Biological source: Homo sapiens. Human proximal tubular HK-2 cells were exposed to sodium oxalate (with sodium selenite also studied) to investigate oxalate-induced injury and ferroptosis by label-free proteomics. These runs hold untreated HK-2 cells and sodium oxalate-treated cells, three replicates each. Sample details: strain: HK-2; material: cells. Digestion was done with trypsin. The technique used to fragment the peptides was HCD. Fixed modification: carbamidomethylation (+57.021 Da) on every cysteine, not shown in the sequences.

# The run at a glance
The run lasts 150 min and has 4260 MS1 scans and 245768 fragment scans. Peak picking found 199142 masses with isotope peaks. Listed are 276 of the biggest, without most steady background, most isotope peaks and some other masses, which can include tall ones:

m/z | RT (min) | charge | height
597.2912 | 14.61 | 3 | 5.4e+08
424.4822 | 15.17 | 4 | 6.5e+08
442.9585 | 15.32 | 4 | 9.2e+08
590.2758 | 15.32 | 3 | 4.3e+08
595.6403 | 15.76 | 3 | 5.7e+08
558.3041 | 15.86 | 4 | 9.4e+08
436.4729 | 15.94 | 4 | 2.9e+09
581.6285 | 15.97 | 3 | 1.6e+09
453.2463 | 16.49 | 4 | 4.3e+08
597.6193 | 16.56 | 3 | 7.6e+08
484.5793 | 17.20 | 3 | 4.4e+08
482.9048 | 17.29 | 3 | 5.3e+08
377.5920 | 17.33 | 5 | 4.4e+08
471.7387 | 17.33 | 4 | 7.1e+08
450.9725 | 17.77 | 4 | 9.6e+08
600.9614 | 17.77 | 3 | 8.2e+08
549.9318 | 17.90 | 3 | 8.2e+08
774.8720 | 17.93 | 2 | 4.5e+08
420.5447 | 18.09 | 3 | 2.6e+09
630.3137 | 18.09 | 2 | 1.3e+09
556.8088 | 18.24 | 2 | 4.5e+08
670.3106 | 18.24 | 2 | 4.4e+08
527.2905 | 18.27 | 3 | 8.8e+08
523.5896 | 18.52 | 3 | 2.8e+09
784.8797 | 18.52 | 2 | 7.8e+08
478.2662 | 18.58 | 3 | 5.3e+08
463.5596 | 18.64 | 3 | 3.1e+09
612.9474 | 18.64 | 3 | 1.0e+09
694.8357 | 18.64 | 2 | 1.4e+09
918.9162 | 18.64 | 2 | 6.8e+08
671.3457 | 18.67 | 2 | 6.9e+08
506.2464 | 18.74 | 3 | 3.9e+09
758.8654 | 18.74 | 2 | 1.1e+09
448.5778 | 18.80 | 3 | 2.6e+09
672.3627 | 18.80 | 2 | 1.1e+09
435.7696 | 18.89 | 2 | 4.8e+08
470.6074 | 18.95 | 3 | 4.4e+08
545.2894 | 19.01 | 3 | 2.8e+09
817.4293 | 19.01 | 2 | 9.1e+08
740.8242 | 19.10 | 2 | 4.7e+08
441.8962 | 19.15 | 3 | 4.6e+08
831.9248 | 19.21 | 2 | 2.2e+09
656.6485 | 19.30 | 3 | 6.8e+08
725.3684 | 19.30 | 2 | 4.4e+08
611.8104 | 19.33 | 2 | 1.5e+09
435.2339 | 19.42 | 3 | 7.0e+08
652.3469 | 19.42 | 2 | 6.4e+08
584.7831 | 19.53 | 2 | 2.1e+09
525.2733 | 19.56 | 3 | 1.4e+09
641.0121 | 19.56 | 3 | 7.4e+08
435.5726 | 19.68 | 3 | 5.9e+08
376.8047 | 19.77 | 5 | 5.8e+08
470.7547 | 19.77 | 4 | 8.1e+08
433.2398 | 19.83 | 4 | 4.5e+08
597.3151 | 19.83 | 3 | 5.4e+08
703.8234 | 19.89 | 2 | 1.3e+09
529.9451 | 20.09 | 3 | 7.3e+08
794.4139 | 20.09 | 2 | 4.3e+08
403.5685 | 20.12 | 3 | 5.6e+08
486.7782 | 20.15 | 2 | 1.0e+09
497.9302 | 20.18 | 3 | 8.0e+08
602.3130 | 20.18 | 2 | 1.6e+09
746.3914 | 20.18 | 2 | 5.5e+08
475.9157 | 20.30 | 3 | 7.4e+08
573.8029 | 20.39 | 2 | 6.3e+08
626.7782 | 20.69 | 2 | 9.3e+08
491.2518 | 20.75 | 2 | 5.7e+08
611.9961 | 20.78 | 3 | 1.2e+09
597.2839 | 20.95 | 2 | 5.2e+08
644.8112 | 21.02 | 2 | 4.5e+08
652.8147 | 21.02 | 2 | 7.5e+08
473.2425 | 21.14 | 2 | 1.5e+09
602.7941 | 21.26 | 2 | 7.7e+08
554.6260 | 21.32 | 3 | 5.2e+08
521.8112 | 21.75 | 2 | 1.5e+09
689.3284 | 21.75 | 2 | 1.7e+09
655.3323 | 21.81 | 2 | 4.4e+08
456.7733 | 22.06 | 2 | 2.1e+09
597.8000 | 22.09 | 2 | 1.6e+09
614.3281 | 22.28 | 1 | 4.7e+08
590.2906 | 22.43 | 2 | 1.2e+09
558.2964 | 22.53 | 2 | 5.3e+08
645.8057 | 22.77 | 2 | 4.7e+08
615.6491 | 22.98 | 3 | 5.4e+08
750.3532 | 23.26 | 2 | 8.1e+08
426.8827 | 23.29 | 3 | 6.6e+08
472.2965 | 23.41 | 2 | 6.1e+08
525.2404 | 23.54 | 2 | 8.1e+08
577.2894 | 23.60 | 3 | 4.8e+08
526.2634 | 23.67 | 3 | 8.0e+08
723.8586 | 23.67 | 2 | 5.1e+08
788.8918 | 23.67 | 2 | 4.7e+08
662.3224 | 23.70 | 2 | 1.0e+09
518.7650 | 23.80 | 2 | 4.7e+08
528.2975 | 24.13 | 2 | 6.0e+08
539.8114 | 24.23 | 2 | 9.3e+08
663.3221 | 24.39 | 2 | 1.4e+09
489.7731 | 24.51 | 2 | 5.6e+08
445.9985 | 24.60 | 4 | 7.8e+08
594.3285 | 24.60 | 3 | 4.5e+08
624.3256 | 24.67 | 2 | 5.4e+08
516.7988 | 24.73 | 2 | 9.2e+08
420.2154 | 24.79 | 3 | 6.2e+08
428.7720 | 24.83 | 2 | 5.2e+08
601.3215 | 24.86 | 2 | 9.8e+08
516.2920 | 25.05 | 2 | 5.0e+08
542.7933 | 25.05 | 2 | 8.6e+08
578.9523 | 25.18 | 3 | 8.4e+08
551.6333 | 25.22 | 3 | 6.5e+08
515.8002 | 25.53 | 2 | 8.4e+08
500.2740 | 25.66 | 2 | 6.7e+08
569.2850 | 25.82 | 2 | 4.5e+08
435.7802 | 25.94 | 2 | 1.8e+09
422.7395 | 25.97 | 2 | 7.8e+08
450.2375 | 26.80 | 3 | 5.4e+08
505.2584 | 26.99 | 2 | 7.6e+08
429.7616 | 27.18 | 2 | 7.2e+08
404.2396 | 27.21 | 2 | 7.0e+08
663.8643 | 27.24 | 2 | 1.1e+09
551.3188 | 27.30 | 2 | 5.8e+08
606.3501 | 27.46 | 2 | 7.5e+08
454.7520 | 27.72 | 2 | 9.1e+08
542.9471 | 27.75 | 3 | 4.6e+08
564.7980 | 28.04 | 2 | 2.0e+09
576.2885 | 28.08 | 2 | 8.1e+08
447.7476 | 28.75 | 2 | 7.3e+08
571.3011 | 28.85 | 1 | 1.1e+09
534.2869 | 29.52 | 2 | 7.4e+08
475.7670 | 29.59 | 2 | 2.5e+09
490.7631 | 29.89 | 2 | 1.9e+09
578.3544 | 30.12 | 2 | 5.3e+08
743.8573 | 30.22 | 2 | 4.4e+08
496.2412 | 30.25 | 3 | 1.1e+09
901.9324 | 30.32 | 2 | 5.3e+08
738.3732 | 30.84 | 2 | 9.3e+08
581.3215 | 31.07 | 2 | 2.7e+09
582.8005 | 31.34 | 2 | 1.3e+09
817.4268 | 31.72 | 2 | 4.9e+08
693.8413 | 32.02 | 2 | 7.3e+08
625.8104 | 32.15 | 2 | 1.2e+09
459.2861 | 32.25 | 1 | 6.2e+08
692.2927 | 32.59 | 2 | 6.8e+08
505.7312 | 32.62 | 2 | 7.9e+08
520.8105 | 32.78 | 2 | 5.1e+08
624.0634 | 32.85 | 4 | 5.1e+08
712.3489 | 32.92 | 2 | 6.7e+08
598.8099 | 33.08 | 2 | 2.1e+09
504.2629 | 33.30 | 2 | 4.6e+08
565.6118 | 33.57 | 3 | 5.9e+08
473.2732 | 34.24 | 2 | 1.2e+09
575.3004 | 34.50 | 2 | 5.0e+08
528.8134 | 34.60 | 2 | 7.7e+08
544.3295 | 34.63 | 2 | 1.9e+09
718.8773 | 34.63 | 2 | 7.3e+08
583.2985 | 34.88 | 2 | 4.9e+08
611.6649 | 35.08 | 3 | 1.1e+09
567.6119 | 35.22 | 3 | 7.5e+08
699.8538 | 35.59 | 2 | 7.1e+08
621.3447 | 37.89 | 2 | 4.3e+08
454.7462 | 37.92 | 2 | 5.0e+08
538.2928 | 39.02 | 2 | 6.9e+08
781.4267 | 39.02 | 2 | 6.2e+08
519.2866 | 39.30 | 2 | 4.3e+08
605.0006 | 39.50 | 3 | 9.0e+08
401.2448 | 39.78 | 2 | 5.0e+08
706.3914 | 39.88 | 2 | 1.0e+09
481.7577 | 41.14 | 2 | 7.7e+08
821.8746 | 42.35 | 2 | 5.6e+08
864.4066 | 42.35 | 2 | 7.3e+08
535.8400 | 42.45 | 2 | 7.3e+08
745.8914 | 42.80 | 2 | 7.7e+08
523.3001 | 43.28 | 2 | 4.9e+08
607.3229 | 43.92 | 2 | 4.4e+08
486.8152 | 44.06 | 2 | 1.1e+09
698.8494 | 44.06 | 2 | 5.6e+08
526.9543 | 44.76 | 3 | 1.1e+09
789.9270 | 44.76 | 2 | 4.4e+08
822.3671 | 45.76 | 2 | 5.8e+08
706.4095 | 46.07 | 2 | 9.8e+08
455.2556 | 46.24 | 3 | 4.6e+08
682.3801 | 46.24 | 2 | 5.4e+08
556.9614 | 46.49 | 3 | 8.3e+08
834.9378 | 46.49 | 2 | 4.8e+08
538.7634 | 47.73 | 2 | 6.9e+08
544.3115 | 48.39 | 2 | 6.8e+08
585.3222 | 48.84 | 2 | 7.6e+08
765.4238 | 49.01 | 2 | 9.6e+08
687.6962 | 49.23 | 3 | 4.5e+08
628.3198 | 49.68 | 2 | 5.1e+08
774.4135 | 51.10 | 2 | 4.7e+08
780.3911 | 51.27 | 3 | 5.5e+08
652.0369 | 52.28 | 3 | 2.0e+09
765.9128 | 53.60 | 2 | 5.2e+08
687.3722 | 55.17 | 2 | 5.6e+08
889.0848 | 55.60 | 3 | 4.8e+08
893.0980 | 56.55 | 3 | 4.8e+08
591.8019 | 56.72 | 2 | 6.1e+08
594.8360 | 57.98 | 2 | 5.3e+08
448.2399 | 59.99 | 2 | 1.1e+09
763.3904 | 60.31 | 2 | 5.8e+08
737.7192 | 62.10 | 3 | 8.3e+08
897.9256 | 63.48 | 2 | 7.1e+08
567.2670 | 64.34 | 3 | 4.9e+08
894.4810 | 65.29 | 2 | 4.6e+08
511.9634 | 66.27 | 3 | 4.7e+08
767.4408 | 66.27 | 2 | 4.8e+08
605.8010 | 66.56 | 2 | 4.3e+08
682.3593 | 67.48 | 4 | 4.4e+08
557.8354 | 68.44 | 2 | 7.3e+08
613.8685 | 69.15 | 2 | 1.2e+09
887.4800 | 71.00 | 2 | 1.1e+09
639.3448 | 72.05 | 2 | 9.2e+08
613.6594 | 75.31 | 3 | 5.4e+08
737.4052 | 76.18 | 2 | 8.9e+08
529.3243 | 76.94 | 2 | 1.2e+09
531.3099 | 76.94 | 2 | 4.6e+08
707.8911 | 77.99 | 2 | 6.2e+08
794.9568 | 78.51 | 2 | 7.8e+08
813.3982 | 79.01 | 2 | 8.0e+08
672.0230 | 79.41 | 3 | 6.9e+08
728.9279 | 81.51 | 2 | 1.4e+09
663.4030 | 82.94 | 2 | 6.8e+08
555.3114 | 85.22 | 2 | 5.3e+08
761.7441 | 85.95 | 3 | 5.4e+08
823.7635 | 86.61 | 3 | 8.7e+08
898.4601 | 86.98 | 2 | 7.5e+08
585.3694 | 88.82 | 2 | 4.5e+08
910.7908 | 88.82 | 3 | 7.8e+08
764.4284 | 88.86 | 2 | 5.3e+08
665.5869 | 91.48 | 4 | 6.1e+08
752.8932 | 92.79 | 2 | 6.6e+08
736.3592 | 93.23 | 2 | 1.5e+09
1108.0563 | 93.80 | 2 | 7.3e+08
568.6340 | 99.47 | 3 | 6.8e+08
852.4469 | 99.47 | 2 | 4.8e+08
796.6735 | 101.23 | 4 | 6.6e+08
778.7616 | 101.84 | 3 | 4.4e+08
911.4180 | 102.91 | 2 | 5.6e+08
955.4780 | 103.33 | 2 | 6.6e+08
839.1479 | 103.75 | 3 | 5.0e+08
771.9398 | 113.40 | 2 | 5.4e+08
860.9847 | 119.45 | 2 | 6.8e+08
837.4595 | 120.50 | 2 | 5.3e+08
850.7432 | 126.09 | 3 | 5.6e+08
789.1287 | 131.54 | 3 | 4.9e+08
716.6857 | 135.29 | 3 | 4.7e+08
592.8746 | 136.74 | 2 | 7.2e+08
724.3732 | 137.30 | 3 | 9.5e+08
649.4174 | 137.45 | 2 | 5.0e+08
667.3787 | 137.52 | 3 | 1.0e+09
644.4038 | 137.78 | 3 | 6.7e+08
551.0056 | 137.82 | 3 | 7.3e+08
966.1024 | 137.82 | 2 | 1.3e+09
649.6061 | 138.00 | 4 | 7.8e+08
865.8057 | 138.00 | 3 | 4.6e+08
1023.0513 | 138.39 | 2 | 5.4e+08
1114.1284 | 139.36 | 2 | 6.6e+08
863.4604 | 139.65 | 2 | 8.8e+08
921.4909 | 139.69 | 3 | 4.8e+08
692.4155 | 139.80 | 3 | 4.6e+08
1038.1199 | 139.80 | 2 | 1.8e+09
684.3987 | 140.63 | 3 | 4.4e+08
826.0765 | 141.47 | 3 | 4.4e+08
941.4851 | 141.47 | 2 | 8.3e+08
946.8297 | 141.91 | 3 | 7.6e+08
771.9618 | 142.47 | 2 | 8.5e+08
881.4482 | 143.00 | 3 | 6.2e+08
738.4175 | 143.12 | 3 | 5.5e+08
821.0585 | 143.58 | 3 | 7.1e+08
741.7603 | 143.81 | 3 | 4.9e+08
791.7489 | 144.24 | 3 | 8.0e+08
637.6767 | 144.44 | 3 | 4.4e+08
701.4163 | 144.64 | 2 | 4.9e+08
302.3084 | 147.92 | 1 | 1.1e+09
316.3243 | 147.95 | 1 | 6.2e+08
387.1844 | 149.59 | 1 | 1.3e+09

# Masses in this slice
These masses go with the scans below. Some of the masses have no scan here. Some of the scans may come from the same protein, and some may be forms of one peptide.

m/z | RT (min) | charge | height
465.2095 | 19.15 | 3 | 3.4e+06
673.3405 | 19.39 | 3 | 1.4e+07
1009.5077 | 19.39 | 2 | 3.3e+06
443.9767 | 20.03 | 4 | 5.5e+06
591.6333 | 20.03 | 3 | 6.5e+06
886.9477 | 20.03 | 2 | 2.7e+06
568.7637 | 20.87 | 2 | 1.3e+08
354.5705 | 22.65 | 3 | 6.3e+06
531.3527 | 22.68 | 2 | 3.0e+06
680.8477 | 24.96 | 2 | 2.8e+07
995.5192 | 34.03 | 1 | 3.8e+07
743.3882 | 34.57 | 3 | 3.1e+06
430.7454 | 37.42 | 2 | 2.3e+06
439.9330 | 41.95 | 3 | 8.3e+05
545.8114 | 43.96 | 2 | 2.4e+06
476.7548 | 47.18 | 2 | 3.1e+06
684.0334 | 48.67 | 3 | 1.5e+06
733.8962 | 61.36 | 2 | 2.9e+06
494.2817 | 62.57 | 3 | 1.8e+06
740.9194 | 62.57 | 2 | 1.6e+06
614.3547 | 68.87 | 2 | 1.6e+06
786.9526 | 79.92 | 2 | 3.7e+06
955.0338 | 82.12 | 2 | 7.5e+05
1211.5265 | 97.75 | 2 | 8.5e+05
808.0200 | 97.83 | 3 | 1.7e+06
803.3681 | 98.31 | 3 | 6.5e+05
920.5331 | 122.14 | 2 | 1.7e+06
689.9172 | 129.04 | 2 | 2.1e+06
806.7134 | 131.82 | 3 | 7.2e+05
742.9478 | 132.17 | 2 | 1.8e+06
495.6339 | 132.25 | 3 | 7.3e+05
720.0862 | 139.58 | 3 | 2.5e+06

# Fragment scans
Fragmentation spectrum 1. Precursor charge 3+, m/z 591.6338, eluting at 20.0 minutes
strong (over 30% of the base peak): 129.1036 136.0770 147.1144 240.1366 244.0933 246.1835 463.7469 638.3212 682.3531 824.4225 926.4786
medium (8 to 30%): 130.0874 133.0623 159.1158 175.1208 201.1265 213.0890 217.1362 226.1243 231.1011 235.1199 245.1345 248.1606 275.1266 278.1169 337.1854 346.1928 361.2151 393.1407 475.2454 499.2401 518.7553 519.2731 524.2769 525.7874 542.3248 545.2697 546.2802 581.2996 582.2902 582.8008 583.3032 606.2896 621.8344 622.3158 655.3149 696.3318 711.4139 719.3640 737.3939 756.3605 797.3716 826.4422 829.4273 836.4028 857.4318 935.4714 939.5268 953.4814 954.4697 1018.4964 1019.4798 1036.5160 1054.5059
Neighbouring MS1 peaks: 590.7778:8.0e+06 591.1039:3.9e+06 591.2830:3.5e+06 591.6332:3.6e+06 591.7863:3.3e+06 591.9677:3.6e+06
Proposed peptide: FPHHSITESVNYDVK
Certainty: 99%
From: Nuclear pore complex protein Nup133 (NUP133, Q8WUM0)
Fragment assignments: 147.1144 -> y1 +K, 246.1835 -> y2 +V, 361.2151 -> y3 +D, 524.2769 -> y4 +Y, 638.3212 -> y5 +N, 737.3939 -> y6 +V, 824.4225 -> y7 +S, 953.4814 -> y8 +E, 1054.5059 -> y9 +T, 696.3318 -> y12^2 +HSI, 245.1345 -> b2 +FP, 606.2896 -> b5 +HHS, 719.3640 -> b6 +I, 1036.5160 -> b9 +TES, 518.7553 -> b9^2, 129.1036 -> y1-H2O, 130.0874 -> y1-NH3, 935.4714 -> y8-H2O, 756.3605 -> y13-NH3^2, 1018.4964 -> b9-H2O, 217.1362 -> a2, 475.2454 -> internal-HHSI, 136.0770 -> Imm-Y

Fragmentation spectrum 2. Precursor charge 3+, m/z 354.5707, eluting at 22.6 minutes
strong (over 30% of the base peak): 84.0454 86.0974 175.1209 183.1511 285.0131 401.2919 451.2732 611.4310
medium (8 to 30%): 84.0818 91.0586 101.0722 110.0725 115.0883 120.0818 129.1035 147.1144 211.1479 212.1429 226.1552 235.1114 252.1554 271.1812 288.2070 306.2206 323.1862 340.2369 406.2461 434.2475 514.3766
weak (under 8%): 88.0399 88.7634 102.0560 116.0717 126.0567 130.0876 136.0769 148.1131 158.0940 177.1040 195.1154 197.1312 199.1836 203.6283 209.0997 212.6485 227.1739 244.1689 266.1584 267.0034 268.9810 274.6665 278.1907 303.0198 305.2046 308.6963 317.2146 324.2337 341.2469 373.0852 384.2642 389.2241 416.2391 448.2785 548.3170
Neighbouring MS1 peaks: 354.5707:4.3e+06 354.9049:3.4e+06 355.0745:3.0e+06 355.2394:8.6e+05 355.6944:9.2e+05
Proposed peptide: KPPQPIILR
Certainty: 99%
From: Laminin subunit alpha-5 (LAMA5, O15230)
Fragment assignments: 175.1209 -> y1 +R, 288.2070 -> y2 +L, 401.2919 -> y3 +I, 514.3766 -> y4 +I, 611.4310 -> y5 +P, 306.2206 -> y5^2, 226.1552 -> b2 +KP, 451.2732 -> b4 +PQ, 274.6665 -> b5^2 +P, 158.0940 -> y1-NH3, 271.1812 -> y2-NH3, 384.2642 -> y3-NH3, 305.2046 -> b3-H2O, 434.2475 -> b4-NH3, 183.1511 -> internal-PI-CO, 195.1154 -> internal-PP, 211.1479 -> internal-PI, 324.2337 -> internal-PII, 84.0454 -> Imm-Q-NH3, 84.0818 -> Imm-K-NH3, 86.0974 -> Imm-L/I, 101.0722 -> Imm-Q

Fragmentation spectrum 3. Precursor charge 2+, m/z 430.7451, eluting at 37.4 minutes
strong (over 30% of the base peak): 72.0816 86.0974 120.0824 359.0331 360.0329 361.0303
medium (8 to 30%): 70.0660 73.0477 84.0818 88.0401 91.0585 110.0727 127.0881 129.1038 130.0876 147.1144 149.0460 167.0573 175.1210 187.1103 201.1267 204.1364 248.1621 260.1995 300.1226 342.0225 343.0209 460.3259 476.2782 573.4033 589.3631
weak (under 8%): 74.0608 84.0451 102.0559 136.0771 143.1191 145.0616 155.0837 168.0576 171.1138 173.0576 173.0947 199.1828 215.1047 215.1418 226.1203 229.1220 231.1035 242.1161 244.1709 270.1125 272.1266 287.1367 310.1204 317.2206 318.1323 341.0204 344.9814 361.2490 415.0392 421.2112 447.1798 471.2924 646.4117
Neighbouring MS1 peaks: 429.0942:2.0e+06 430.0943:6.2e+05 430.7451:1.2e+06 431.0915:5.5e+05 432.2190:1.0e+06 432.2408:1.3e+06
Proposed peptide: DGVLDLTK
Certainty: 90%
From: Signal transducer and activator of transcription 6 (STAT6, P42226)
Fragment assignments: 147.1144 -> y1 +K, 248.1621 -> y2 +T, 361.2490 -> y3 +L, 476.2782 -> y4 +D, 589.3631 -> y5 +L, 173.0576 -> b2 +DG, 272.1266 -> b3 +V, 129.1038 -> y1-H2O, 130.0876 -> y1-NH3, 88.0401 -> a1, 145.0616 -> a2, 72.0816 -> Imm-V, 74.0608 -> Imm-T, 84.0818 -> Imm-K-NH3, 86.0974 -> Imm-L/I

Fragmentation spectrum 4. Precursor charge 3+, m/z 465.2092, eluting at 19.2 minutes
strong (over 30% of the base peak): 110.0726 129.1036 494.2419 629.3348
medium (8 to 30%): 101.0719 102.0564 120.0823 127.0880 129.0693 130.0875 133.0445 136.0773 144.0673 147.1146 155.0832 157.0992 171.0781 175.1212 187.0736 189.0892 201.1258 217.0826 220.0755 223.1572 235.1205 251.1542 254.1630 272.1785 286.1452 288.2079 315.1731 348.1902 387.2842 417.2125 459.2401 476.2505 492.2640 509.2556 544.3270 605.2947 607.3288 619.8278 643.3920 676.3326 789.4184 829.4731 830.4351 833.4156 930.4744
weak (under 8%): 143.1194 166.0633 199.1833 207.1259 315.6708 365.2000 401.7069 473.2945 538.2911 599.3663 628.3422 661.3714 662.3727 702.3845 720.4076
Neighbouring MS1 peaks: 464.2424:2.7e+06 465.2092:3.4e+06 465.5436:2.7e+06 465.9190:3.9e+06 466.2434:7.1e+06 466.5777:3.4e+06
Proposed peptide: DTCSPGFHGYPR
Certainty: 90%
From: Laminin subunit alpha-5 (LAMA5, O15230)
Fragment assignments: 175.1212 -> y1 +R, 272.1785 -> y2 +P, 492.2640 -> y4 +GY, 833.4156 -> y7 +GFH, 417.2125 -> y7^2, 930.4744 -> y8 +P, 509.2556 -> y9^2 +S, 217.0826 -> b2 +DT, 254.1630 -> y2-H2O, 189.0892 -> a2, 110.0726 -> Imm-H, 120.0823 -> Imm-F, 133.0445 -> Imm-C(cam), 136.0773 -> Imm-Y

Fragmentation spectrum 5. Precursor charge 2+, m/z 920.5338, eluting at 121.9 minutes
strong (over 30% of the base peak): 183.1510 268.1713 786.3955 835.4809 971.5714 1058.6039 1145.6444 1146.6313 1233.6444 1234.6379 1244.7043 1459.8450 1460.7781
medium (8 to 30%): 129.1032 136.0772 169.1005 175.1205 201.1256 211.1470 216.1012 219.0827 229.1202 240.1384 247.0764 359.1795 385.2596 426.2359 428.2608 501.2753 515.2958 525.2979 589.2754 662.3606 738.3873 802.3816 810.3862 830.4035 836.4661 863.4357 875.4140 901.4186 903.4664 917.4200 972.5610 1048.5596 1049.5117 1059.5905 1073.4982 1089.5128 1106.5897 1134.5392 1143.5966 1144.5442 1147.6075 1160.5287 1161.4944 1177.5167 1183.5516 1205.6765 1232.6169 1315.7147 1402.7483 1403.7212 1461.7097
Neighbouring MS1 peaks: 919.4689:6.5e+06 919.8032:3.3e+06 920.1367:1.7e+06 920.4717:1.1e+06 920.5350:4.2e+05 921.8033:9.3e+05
Proposed peptide: GLPLGSAVSSPVLFSPVGR
Certainty: 99%
From: Nuclear pore complex protein Nup133 (NUP133, Q8WUM0)
Fragment assignments: 175.1205 -> y1 +R, 428.2608 -> y4 +PVG, 515.2958 -> y5 +S, 662.3606 -> y6 +F, 971.5714 -> y9 +PVL, 1058.6039 -> y10 +S, 1145.6444 -> y11 +S, 1244.7043 -> y12 +V, 1315.7147 -> y13 +A, 1402.7483 -> y14 +S, 835.4809 -> y17^2 +PLG, 525.2979 -> b6, 426.2359 -> internal-PLGSA

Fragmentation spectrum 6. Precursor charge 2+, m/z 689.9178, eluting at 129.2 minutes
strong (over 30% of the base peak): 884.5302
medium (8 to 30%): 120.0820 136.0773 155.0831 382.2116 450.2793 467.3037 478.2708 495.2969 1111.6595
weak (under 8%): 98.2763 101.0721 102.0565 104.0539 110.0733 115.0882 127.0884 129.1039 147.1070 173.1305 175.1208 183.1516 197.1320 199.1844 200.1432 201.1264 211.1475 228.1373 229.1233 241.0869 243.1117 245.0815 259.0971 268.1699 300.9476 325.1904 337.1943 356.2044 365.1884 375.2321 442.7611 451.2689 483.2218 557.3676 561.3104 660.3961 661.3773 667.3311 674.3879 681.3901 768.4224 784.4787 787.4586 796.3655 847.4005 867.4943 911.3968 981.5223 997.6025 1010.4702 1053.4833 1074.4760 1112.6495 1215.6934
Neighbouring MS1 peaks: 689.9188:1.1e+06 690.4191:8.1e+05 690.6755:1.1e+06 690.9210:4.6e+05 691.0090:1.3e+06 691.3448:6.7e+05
Proposed peptide: GPLNIPLLADVTR
Certainty: 99%
From: Peroxiredoxin-2 (PRDX2, P32119)
Fragment assignments: 175.1208 -> y1 +R, 375.2321 -> y3 +VT, 561.3104 -> y5 +AD, 674.3879 -> y6 +L, 787.4586 -> y7 +L, 884.5302 -> y8 +P, 442.7611 -> y8^2, 997.6025 -> y9 +I, 1111.6595 -> y10 +N, 155.0831 -> b2 +GP, 268.1699 -> b3 +L, 382.2116 -> b4 +N, 495.2969 -> b5 +I, 867.4943 -> y8-NH3, 365.1884 -> b4-NH3, 478.2708 -> b5-NH3, 127.0884 -> a2, 467.3037 -> a5, 681.3901 -> parent-NH3^2, 173.1305 -> internal-VT-CO, 183.1516 -> internal-PL-CO, 200.1432 -> internal-LN-CO, 201.1264 -> internal-VT, 211.1475 -> internal-PL, 228.1373 -> internal-LN, 325.1904 -> internal-PLN

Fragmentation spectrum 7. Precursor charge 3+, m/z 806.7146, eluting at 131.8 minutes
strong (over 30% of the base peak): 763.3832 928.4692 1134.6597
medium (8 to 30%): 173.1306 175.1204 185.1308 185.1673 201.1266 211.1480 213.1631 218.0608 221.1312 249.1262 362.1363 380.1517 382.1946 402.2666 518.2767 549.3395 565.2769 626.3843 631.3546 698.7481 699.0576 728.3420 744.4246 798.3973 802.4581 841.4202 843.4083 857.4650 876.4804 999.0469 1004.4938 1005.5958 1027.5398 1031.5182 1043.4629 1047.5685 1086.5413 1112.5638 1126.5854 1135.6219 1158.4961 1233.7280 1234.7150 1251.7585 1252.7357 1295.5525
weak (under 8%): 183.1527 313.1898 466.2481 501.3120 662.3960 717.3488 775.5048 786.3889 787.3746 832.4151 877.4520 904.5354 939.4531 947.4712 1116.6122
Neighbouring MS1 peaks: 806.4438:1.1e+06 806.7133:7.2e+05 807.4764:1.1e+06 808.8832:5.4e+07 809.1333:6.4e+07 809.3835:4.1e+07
Proposed peptide: GCIEMDTLNEEVVSLYNFER
Certainty: 90%
From: Laminin subunit alpha-5 (LAMA5, O15230)
Fragment assignments: 175.1204 -> y1 +R, 565.2769 -> y4 +NFE, 728.3420 -> y5 +Y, 841.4202 -> y6 +L, 928.4692 -> y7 +S, 1027.5398 -> y8 +V, 1126.5854 -> y9 +V, 218.0608 -> b2 +GC

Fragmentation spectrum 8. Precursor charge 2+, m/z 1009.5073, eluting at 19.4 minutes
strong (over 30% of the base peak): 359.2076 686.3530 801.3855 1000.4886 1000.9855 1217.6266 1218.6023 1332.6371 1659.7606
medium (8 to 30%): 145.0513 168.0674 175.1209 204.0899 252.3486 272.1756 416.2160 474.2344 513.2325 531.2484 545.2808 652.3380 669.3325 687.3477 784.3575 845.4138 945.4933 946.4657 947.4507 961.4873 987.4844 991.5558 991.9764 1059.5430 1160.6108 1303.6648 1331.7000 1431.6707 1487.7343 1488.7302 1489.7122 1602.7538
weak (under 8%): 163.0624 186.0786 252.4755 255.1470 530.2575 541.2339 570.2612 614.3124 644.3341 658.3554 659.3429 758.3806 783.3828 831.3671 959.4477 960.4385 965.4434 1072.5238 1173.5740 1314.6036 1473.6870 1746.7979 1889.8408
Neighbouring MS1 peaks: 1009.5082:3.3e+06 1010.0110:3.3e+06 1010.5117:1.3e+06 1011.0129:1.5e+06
Proposed peptide: KGTENGVN(deam)GTLTSNVADSPR
Certainty: 99%
From: Translocating chain-associated membrane protein 1 (TRAM1, Q15629)
Fragment assignments: 175.1209 -> y1 +R, 272.1756 -> y2 +P, 359.2076 -> y3 +S, 474.2344 -> y4 +D, 644.3341 -> y6 +VA, 758.3806 -> y7 +N, 845.4138 -> y8 +S, 946.4657 -> y9 +T, 1059.5430 -> y10 +L, 1160.6108 -> y11 +T, 1217.6266 -> y12 +G, 1332.6371 -> y13 +N(deam), 1488.7302 -> y15 +GV, 1602.7538 -> y16 +N, 416.2160 -> b4, 530.2575 -> b5 +N, 686.3530 -> b7 +GV, 801.3855 -> b8 +N(deam), 959.4477 -> b10 +GT, 1072.5238 -> b11 +L, 1173.5740 -> b12 +T, 1659.7606 -> b17, 1746.7979 -> b18 +S, 255.1470 -> y2-NH3, 1314.6036 -> y13-H2O, 513.2325 -> b5-NH3, 570.2612 -> b6-NH3, 669.3325 -> b7-NH3, 784.3575 -> b8-NH3, 658.3554 -> a7, 1000.4886 -> parent-H2O^2, 1000.9855 -> parent-NH3^2

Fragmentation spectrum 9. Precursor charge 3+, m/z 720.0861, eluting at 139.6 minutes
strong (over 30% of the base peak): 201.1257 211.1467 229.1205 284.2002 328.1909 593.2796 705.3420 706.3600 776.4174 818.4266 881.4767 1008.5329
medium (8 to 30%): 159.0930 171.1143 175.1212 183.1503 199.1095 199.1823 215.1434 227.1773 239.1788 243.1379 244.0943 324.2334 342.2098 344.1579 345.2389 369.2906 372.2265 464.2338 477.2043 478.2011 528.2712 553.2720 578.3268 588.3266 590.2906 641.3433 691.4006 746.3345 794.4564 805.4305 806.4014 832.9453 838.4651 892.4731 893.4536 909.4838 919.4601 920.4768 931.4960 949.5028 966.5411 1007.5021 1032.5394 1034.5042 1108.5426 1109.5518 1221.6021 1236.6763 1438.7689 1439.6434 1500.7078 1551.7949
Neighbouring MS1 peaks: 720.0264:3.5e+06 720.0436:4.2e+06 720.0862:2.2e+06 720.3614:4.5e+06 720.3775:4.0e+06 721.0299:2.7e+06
Proposed peptide: LGLIPLISDDIVDKLQYSR
Certainty: 99%
From: DNA-directed RNA polymerase II subunit RPB3 (POLR2C, P19387)
Fragment assignments: 175.1212 -> y1 +R, 553.2720 -> y4 +QYS, 794.4564 -> y6 +KL, 909.4838 -> y7 +D, 1008.5329 -> y8 +V, 1236.6763 -> y10 +DI, 1551.7949 -> y13 +ISD, 776.4174 -> y13^2, 832.9453 -> y14^2 +L, 881.4767 -> y15^2 +P, 171.1143 -> b2 +LG, 284.2002 -> b3 +L, 892.4731 -> y7-NH3
Likely also present: DIVMPTYDLTDSVLETMGR, charge 3, m/z 719.36; its peaks: 229.1205 -> b2, 328.1909 -> b3, 464.2338 -> y4, 706.3600 -> y6, 805.4305 -> y7, 1108.5426 -> y10

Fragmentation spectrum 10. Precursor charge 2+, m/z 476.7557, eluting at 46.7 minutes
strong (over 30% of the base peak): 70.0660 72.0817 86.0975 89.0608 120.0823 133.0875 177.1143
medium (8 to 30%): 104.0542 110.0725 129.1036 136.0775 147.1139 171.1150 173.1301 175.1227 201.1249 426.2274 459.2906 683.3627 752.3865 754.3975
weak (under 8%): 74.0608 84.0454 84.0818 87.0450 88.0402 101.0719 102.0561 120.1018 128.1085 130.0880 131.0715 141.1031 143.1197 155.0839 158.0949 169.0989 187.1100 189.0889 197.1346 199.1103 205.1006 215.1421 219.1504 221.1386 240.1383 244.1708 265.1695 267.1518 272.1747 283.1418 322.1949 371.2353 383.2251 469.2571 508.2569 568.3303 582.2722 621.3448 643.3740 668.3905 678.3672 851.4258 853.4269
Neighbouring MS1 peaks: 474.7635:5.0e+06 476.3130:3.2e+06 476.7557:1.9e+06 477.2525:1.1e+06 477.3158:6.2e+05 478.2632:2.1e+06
Proposed peptide: TPADVFFR
Certainty: 85%
From: Nuclear pore complex protein Nup133 (NUP133, Q8WUM0)
Fragment assignments: 175.1227 -> y1 +R, 322.1949 -> y2 +F, 469.2571 -> y3 +F, 568.3303 -> y4 +V, 683.3627 -> y5 +D, 754.3975 -> y6 +A, 426.2274 -> y7^2 +P, 199.1103 -> b2 +TP, 158.0949 -> y1-NH3, 74.0608 -> a1, 171.1150 -> a2, 70.0660 -> Imm-P, 72.0817 -> Imm-V, 88.0402 -> Imm-D, 120.0823 -> Imm-F

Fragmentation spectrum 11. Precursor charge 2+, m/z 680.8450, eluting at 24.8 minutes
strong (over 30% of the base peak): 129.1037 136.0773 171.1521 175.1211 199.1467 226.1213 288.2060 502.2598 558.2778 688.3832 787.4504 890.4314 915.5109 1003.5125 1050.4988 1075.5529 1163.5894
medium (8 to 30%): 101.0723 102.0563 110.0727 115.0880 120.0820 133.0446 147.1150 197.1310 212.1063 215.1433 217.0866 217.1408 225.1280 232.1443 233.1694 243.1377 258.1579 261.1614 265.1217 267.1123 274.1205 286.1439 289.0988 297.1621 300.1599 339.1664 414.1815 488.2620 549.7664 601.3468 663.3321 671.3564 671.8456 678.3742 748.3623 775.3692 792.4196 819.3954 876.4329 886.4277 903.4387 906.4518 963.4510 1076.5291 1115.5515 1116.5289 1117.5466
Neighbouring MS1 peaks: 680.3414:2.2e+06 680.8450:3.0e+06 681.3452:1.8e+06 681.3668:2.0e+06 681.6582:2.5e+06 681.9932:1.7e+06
Proposed peptide: DGLCQVSLQQGR
Certainty: 99%
From: Laminin subunit alpha-5 (LAMA5, O15230)
Fragment assignments: 175.1211 -> y1 +R, 232.1443 -> y2 +G, 488.2620 -> y4 +QQ, 601.3468 -> y5 +L, 688.3832 -> y6 +S, 787.4504 -> y7 +V, 915.5109 -> y8 +Q, 1075.5529 -> y9 +C, 286.1439 -> b3 +DGL, 671.3564 -> y6-NH3, 671.8456 -> parent-H2O^2, 101.0723 -> Imm-Q, 133.0446 -> Imm-C(cam)

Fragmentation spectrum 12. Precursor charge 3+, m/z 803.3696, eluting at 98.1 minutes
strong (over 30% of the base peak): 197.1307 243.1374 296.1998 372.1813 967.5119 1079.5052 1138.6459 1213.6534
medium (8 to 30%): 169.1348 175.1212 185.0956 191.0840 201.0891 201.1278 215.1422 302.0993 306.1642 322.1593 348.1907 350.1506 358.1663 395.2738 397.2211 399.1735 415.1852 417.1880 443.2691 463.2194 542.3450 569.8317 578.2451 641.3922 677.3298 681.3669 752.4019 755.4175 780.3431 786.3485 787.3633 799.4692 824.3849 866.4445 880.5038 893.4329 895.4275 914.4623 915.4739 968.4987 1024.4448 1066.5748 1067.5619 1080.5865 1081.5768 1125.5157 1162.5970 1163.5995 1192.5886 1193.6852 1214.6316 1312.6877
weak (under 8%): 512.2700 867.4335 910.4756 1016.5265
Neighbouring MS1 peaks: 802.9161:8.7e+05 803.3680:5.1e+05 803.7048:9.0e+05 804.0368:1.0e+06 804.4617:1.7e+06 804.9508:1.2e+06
Proposed peptide: YWPSLAGEDTYTEAFVDSGGDK
Certainty: 90%
From: Nuclear pore complex protein Nup133 (NUP133, Q8WUM0)
Fragment assignments: 463.2194 -> y5, 578.2451 -> y6 +D, 824.3849 -> y8 +FV, 895.4275 -> y9 +A, 1125.5157 -> y11 +TE, 350.1506 -> b2 +YW, 322.1593 -> a2

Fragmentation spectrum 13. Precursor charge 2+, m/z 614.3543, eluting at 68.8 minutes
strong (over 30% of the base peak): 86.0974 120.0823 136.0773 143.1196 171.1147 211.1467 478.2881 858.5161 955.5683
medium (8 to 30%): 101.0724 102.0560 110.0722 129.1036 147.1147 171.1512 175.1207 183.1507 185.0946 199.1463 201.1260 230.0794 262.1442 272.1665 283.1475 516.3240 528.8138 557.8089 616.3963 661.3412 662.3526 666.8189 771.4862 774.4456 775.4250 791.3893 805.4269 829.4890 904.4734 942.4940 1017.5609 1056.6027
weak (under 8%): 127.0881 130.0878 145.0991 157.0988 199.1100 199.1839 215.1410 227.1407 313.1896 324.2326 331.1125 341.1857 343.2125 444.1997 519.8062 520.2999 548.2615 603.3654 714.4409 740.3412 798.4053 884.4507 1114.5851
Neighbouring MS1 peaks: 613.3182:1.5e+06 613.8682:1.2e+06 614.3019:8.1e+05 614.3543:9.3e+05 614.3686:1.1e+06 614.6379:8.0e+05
Proposed peptide: IPLISDDIVDK
Certainty: 99%
From: DNA-directed RNA polymerase II subunit RPB3 (POLR2C, P19387)
Fragment assignments: 147.1147 -> y1 +K, 262.1442 -> y2 +D, 791.3893 -> y7, 904.4734 -> y8 +I, 1017.5609 -> y9 +L, 557.8089 -> y10^2 +P, 211.1467 -> b2 +IP, 324.2326 -> b3 +L, 129.1036 -> y1-H2O, 130.0878 -> y1-NH3, 183.1507 -> a2, 86.0974 -> Imm-L/I

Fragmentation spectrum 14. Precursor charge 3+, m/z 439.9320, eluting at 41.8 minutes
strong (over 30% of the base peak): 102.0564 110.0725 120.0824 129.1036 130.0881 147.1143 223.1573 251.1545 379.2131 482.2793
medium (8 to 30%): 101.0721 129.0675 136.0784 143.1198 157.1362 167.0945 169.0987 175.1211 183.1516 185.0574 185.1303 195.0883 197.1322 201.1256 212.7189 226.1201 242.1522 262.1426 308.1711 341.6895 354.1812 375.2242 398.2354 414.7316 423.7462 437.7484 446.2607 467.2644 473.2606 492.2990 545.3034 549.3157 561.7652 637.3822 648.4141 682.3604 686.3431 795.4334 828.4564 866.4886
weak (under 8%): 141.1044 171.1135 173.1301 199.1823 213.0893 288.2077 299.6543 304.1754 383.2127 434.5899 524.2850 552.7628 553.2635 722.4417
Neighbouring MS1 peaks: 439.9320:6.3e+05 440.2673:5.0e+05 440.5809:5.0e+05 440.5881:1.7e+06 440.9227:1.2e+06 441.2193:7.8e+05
Proposed peptide: GALLPAIHEQLR
Certainty: 99%
From: Laminin subunit alpha-5 (LAMA5, O15230)
Fragment assignments: 175.1211 -> y1 +R, 288.2077 -> y2 +L, 545.3034 -> y4 +EQ, 682.3604 -> y5 +H, 341.6895 -> y5^2, 795.4334 -> y6 +I, 398.2354 -> y6^2, 866.4886 -> y7 +A, 482.2793 -> y8^2 +P, 129.0675 -> b2 +GA, 242.1522 -> b3 +L, 473.2606 -> y8-H2O^2, 101.0721 -> a2, 102.0564 -> Imm-E, 110.0725 -> Imm-H

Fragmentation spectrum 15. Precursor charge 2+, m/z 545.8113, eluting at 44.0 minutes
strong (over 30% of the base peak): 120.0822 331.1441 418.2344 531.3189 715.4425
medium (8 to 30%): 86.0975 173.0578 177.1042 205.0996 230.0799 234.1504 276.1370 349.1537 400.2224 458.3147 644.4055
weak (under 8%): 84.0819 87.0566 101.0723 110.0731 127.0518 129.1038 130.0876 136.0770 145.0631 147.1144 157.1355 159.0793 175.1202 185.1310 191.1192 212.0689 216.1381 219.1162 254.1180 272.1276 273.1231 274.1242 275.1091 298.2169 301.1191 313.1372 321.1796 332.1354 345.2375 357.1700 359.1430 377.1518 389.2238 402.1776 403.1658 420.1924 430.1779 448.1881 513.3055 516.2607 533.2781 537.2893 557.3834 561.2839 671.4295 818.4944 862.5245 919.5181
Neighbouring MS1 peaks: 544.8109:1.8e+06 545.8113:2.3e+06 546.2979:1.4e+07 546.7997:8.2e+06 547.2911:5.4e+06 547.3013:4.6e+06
Proposed peptide: TGNFNVLAVR
Certainty: 85%
From: Translocating chain-associated membrane protein 1 (TRAM1, Q15629)
Fragment assignments: 175.1202 -> y1 +R, 458.3147 -> y4 +LAV, 557.3834 -> y5 +V, 671.4295 -> y6 +N, 818.4944 -> y7 +F, 159.0793 -> b2 +TG, 273.1231 -> b3 +N, 420.1924 -> b4 +F, 402.1776 -> b4-H2O, 403.1658 -> b4-NH3, 86.0975 -> Imm-L/I, 87.0566 -> Imm-N, 120.0822 -> Imm-F

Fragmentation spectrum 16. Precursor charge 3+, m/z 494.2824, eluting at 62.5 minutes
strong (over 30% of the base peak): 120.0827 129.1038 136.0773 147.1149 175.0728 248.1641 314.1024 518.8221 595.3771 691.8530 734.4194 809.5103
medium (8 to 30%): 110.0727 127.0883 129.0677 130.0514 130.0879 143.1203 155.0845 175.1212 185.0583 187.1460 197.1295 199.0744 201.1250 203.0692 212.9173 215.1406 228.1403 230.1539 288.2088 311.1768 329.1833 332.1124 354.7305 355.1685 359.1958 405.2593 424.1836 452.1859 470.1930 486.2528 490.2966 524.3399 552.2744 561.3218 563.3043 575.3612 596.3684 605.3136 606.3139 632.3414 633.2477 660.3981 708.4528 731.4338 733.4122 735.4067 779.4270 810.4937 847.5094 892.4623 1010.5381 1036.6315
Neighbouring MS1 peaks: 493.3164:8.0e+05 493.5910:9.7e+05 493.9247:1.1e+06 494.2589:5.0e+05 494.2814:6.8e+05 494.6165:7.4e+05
Proposed peptide: DSEIGGITIAHVIR
Certainty: 99%
From: Signal transducer and activator of transcription 6 (STAT6, P42226)
Fragment assignments: 175.1212 -> y1 +R, 288.2088 -> y2 +I, 524.3399 -> y4 +HV, 595.3771 -> y5 +A, 708.4528 -> y6 +I, 354.7305 -> y6^2, 809.5103 -> y7 +T, 405.2593 -> y7^2, 490.2966 -> y9^2 +GI, 1036.6315 -> y10 +G, 518.8221 -> y10^2, 575.3612 -> y11^2 +I, 203.0692 -> b2 +DS, 332.1124 -> b3 +E, 185.0583 -> b2-H2O, 314.1024 -> b3-H2O, 175.0728 -> a2, 329.1833 -> internal-GGIT, 110.0727 -> Imm-H

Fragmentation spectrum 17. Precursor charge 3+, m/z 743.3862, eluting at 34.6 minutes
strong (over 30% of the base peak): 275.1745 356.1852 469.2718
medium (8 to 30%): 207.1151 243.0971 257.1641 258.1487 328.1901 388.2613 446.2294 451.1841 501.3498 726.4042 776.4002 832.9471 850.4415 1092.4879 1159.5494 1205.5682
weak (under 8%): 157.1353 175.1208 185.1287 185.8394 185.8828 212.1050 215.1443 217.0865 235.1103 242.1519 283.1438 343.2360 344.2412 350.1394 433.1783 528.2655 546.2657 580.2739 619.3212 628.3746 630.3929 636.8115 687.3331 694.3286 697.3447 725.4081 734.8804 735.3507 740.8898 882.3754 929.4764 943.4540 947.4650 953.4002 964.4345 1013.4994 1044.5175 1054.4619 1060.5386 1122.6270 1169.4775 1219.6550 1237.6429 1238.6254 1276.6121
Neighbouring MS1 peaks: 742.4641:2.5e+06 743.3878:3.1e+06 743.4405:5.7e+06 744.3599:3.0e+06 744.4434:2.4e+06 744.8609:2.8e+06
Proposed peptide: unknown

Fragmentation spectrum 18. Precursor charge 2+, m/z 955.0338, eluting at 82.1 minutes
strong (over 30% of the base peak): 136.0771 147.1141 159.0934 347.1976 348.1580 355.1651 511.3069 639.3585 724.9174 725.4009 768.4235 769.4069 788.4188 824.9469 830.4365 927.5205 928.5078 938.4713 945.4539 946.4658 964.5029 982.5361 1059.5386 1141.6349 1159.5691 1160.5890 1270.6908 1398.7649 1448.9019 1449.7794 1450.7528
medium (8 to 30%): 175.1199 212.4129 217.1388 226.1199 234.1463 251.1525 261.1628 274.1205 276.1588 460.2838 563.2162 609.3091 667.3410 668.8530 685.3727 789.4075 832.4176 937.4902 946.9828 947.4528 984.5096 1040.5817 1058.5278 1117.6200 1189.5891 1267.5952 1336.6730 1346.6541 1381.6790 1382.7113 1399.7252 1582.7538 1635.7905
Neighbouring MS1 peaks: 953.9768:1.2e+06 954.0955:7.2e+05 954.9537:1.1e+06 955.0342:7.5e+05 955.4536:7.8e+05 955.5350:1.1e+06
Proposed peptide: FLLHQETLPEQLLAEK
Certainty: 90%
From: Nuclear pore complex protein Nup133 (NUP133, Q8WUM0)
Fragment assignments: 147.1141 -> y1 +K, 276.1588 -> y2 +E, 347.1976 -> y3 +A, 460.2838 -> y4 +L, 927.5205 -> y8, 1040.5817 -> y9 +L, 1141.6349 -> y10 +T, 1270.6908 -> y11 +E, 1398.7649 -> y12 +Q, 824.9469 -> y14^2 +LH, 261.1628 -> b2 +FL, 511.3069 -> b4 +LH, 639.3585 -> b5 +Q, 768.4235 -> b6 +E, 982.5361 -> b8 +TL, 1336.6730 -> b11 +PEQ, 668.8530 -> b11^2, 1449.7794 -> b12 +L, 725.4009 -> b12^2, 355.1651 -> internal-PEQ

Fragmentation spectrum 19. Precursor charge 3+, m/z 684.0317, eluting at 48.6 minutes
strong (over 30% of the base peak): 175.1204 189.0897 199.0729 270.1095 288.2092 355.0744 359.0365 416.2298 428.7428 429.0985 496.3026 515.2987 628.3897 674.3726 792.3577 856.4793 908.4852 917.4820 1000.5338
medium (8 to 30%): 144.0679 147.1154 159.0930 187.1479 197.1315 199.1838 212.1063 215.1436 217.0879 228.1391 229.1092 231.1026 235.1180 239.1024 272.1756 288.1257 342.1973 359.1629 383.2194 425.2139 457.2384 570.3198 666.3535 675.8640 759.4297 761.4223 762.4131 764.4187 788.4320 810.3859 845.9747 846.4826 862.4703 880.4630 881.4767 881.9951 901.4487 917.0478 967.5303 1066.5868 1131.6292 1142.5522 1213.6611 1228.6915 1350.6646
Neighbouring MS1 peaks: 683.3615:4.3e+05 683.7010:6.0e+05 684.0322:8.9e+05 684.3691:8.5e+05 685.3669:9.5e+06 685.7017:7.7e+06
Proposed peptide: ITTTTTSSSGLGSPMIVGSPR
Certainty: 90%
From: Myeloid-associated differentiation marker (MYADM, Q96S97)
Fragment assignments: 175.1204 -> y1 +R, 272.1756 -> y2 +P, 416.2298 -> y4 +GS, 515.2987 -> y5 +V, 628.3897 -> y6 +I, 759.4297 -> y7 +M, 856.4793 -> y8 +P, 428.7428 -> y8^2, 1000.5338 -> y10 +GS, 215.1436 -> b2 +IT, 197.1315 -> b2-H2O, 187.1479 -> a2

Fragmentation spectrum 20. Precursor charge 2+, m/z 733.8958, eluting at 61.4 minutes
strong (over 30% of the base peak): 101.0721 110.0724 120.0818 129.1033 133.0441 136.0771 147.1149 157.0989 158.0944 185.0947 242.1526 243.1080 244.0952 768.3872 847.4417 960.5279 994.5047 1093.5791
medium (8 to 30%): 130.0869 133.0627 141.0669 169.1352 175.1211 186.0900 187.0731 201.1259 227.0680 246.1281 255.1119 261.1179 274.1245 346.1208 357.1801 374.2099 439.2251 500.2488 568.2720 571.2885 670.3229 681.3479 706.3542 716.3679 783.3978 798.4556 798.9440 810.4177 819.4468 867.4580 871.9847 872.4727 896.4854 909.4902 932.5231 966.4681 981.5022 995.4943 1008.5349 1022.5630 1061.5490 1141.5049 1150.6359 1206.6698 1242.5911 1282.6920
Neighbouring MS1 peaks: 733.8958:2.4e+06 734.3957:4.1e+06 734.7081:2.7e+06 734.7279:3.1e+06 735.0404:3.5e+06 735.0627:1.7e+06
Proposed peptide: SPPVLSHEFVLQN
Certainty: 99%
From: Translocating chain-associated membrane protein 1 (TRAM1, Q15629)
Fragment assignments: 133.0627 -> y1 +N, 261.1179 -> y2 +Q, 374.2099 -> y3 +L, 1282.6920 -> y11, 185.0947 -> b2 +SP, 847.4417 -> b8, 994.5047 -> b9 +F, 1093.5791 -> b10 +V, 1206.6698 -> b11 +L, 244.0952 -> y2-NH3, 357.1801 -> y3-NH3, 157.0989 -> a2, 819.4468 -> a8, 101.0721 -> Imm-Q, 110.0724 -> Imm-H, 120.0818 -> Imm-F

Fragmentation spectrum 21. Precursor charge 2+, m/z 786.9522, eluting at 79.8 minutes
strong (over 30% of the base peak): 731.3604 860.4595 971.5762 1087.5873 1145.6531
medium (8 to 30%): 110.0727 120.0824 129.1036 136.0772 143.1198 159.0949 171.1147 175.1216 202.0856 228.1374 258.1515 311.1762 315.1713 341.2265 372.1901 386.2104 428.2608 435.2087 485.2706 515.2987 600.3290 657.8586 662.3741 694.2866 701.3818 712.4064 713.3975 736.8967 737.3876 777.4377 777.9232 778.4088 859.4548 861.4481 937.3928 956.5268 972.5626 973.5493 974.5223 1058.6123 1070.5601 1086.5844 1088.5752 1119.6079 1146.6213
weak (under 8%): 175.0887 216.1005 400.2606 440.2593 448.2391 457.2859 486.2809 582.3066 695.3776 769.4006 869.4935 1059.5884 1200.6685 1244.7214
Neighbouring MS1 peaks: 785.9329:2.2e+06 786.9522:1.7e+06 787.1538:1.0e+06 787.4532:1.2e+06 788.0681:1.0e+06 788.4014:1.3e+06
Relative to scan 5, this peptide measures about 267.16 Da lighter. The peaks in common include scan 5's y1, y4, y5, y6, y9, y10, y11 and y12.
Proposed peptide: LGSAVSSPVLFSPVGR
Certainty: 99%
From: Nuclear pore complex protein Nup133 (NUP133, Q8WUM0)
Fragment assignments: 175.1216 -> y1 +R, 428.2608 -> y4 +PVG, 515.2987 -> y5 +S, 662.3741 -> y6 +F, 971.5762 -> y9 +PVL, 486.2809 -> y9^2, 1058.6123 -> y10 +S, 1145.6531 -> y11 +S, 1244.7214 -> y12 +V, 171.1147 -> b2 +LG, 258.1515 -> b3 +S, 311.1762 -> b4-H2O, 143.1198 -> a2, 777.9232 -> parent-H2O^2, 216.1005 -> internal-GSA, 315.1713 -> internal-GSAV, 457.2859 -> internal-PVLF, 120.0824 -> Imm-F

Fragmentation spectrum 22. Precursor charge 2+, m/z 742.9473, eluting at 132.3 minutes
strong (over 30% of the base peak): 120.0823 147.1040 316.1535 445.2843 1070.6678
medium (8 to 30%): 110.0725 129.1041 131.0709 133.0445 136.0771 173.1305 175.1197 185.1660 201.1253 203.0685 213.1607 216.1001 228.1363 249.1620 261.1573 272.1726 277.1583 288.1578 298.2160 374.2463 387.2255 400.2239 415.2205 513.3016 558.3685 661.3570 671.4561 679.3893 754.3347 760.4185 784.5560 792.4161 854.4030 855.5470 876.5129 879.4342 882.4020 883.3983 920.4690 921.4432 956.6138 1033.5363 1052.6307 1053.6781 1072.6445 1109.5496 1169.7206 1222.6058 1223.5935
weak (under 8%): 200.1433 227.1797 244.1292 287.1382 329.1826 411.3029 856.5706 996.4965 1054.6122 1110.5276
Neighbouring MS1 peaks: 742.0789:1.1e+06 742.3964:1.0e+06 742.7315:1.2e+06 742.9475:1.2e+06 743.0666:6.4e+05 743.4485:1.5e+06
Proposed peptide: SDLVNTAILIALNK
Certainty: 99%
From: Nuclear pore complex protein Nup133 (NUP133, Q8WUM0)
Fragment assignments: 261.1573 -> y2 +NK, 374.2463 -> y3 +L, 445.2843 -> y4 +A, 558.3685 -> y5 +I, 671.4561 -> y6 +L, 956.6138 -> y9 +TAI, 1070.6678 -> y10 +N, 1169.7206 -> y11 +V, 203.0685 -> b2 +SD, 316.1535 -> b3 +L, 415.2205 -> b4 +V, 129.1041 -> y1-H2O, 244.1292 -> y2-NH3, 1052.6307 -> y10-H2O, 288.1578 -> a3, 387.2255 -> a4, 287.1382 -> internal-NTA, 298.2160 -> internal-AIL, 400.2239 -> internal-NTAI, 411.3029 -> internal-AILI

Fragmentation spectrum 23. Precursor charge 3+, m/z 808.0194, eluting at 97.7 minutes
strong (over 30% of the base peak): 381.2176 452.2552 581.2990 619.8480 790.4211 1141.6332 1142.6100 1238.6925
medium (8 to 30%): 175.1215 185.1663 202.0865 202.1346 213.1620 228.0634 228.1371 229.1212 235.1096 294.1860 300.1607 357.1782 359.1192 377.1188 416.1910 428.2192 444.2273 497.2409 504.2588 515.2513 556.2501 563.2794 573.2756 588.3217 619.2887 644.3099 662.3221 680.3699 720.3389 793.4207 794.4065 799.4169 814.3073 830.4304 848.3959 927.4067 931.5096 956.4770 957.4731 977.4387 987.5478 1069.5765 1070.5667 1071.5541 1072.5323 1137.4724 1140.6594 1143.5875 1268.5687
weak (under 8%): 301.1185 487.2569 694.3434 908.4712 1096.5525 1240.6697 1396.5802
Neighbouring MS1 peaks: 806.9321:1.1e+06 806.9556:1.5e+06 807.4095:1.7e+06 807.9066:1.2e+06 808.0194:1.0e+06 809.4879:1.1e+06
Proposed peptide: YCDFDILVQMCEQTDNQSR
Certainty: 90%
From: Nuclear pore complex protein Nup133 (NUP133, Q8WUM0)
Fragment assignments: 175.1215 -> y1 +R, 504.2588 -> y4 +NQS, 619.2887 -> y5 +D, 720.3389 -> y6 +T, 848.3959 -> y7 +Q, 977.4387 -> y8 +E, 1137.4724 -> y9 +C, 1396.5802 -> y11 +QM, 814.3073 -> b6, 927.4067 -> b7 +L, 416.1910 -> y7-NH3^2

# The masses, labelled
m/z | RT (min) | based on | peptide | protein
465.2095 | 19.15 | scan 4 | DTCSPGFHGYPR | LAMA5
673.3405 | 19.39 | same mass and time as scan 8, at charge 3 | KGTENGVN(deam)GTLTSNVADSPR | TRAM1
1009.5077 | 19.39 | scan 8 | KGTENGVN(deam)GTLTSNVADSPR | TRAM1
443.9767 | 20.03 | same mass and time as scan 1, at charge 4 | FPHHSITESVNYDVK | NUP133
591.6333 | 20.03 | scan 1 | FPHHSITESVNYDVK | NUP133
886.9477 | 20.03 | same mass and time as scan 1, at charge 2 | FPHHSITESVNYDVK | NUP133
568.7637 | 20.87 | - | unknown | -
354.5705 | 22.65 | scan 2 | KPPQPIILR | LAMA5
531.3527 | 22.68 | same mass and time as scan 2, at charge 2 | KPPQPIILR | LAMA5
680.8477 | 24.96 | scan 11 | DGLCQVSLQQGR | LAMA5
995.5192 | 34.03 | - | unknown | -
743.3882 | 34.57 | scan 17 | unknown | -
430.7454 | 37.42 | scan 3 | DGVLDLTK | STAT6
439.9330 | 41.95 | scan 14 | GALLPAIHEQLR | LAMA5
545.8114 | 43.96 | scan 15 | TGNFNVLAVR | TRAM1
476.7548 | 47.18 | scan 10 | TPADVFFR | NUP133
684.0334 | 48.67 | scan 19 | ITTTTTSSSGLGSPMIVGSPR | MYADM
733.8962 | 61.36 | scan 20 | SPPVLSHEFVLQN | TRAM1
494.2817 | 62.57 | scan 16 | DSEIGGITIAHVIR | STAT6
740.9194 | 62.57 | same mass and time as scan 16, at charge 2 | DSEIGGITIAHVIR | STAT6
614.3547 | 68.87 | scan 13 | IPLISDDIVDK | POLR2C
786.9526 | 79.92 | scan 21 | LGSAVSSPVLFSPVGR | NUP133
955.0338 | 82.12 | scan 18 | FLLHQETLPEQLLAEK | NUP133
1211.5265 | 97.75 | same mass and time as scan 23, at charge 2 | YCDFDILVQMCEQTDNQSR | NUP133
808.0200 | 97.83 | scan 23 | YCDFDILVQMCEQTDNQSR | NUP133
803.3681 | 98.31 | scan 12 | YWPSLAGEDTYTEAFVDSGGDK | NUP133
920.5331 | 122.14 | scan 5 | GLPLGSAVSSPVLFSPVGR | NUP133
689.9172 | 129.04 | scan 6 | GPLNIPLLADVTR | PRDX2
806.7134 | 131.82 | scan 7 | GCIEMDTLNEEVVSLYNFER | LAMA5
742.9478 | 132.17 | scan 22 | SDLVNTAILIALNK | NUP133
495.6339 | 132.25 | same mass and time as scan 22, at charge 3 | SDLVNTAILIALNK | NUP133
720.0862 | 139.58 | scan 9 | LGLIPLISDDIVDKLQYSR | POLR2C

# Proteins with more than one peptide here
- Scans 1, 5, 10, 12, 18, 21, 22 and 23: 8 peptides of Nuclear pore complex protein Nup133 (NUP133, Q8WUM0). These scans cover residues 36-54, 68-82, 186-207, 661-674, 684-691, 866-884 and 1001-1016 of its 1156 residues.
- Scans 2, 4, 7, 11 and 14: 5 peptides of Laminin subunit alpha-5 (LAMA5, O15230). These scans cover residues 1227-1235, 1562-1573, 2182-2193, 2898-2917 and 3169-3180 of its 3695 residues.
- Scans 3 and 16: 2 peptides of Signal transducer and activator of transcription 6 (STAT6, P42226). These scans cover residues 519-526 and 565-578 of its 847 residues.
- Scans 8, 15 and 20: 3 peptides of Translocating chain-associated membrane protein 1 (TRAM1, Q15629). These scans cover residues 10-22, 288-297 and 348-367 of its 374 residues.
- Scans 9 and 13: 2 peptides of DNA-directed RNA polymerase II subunit RPB3 (POLR2C, P19387). These scans cover residues 68-86 of its 275 residues.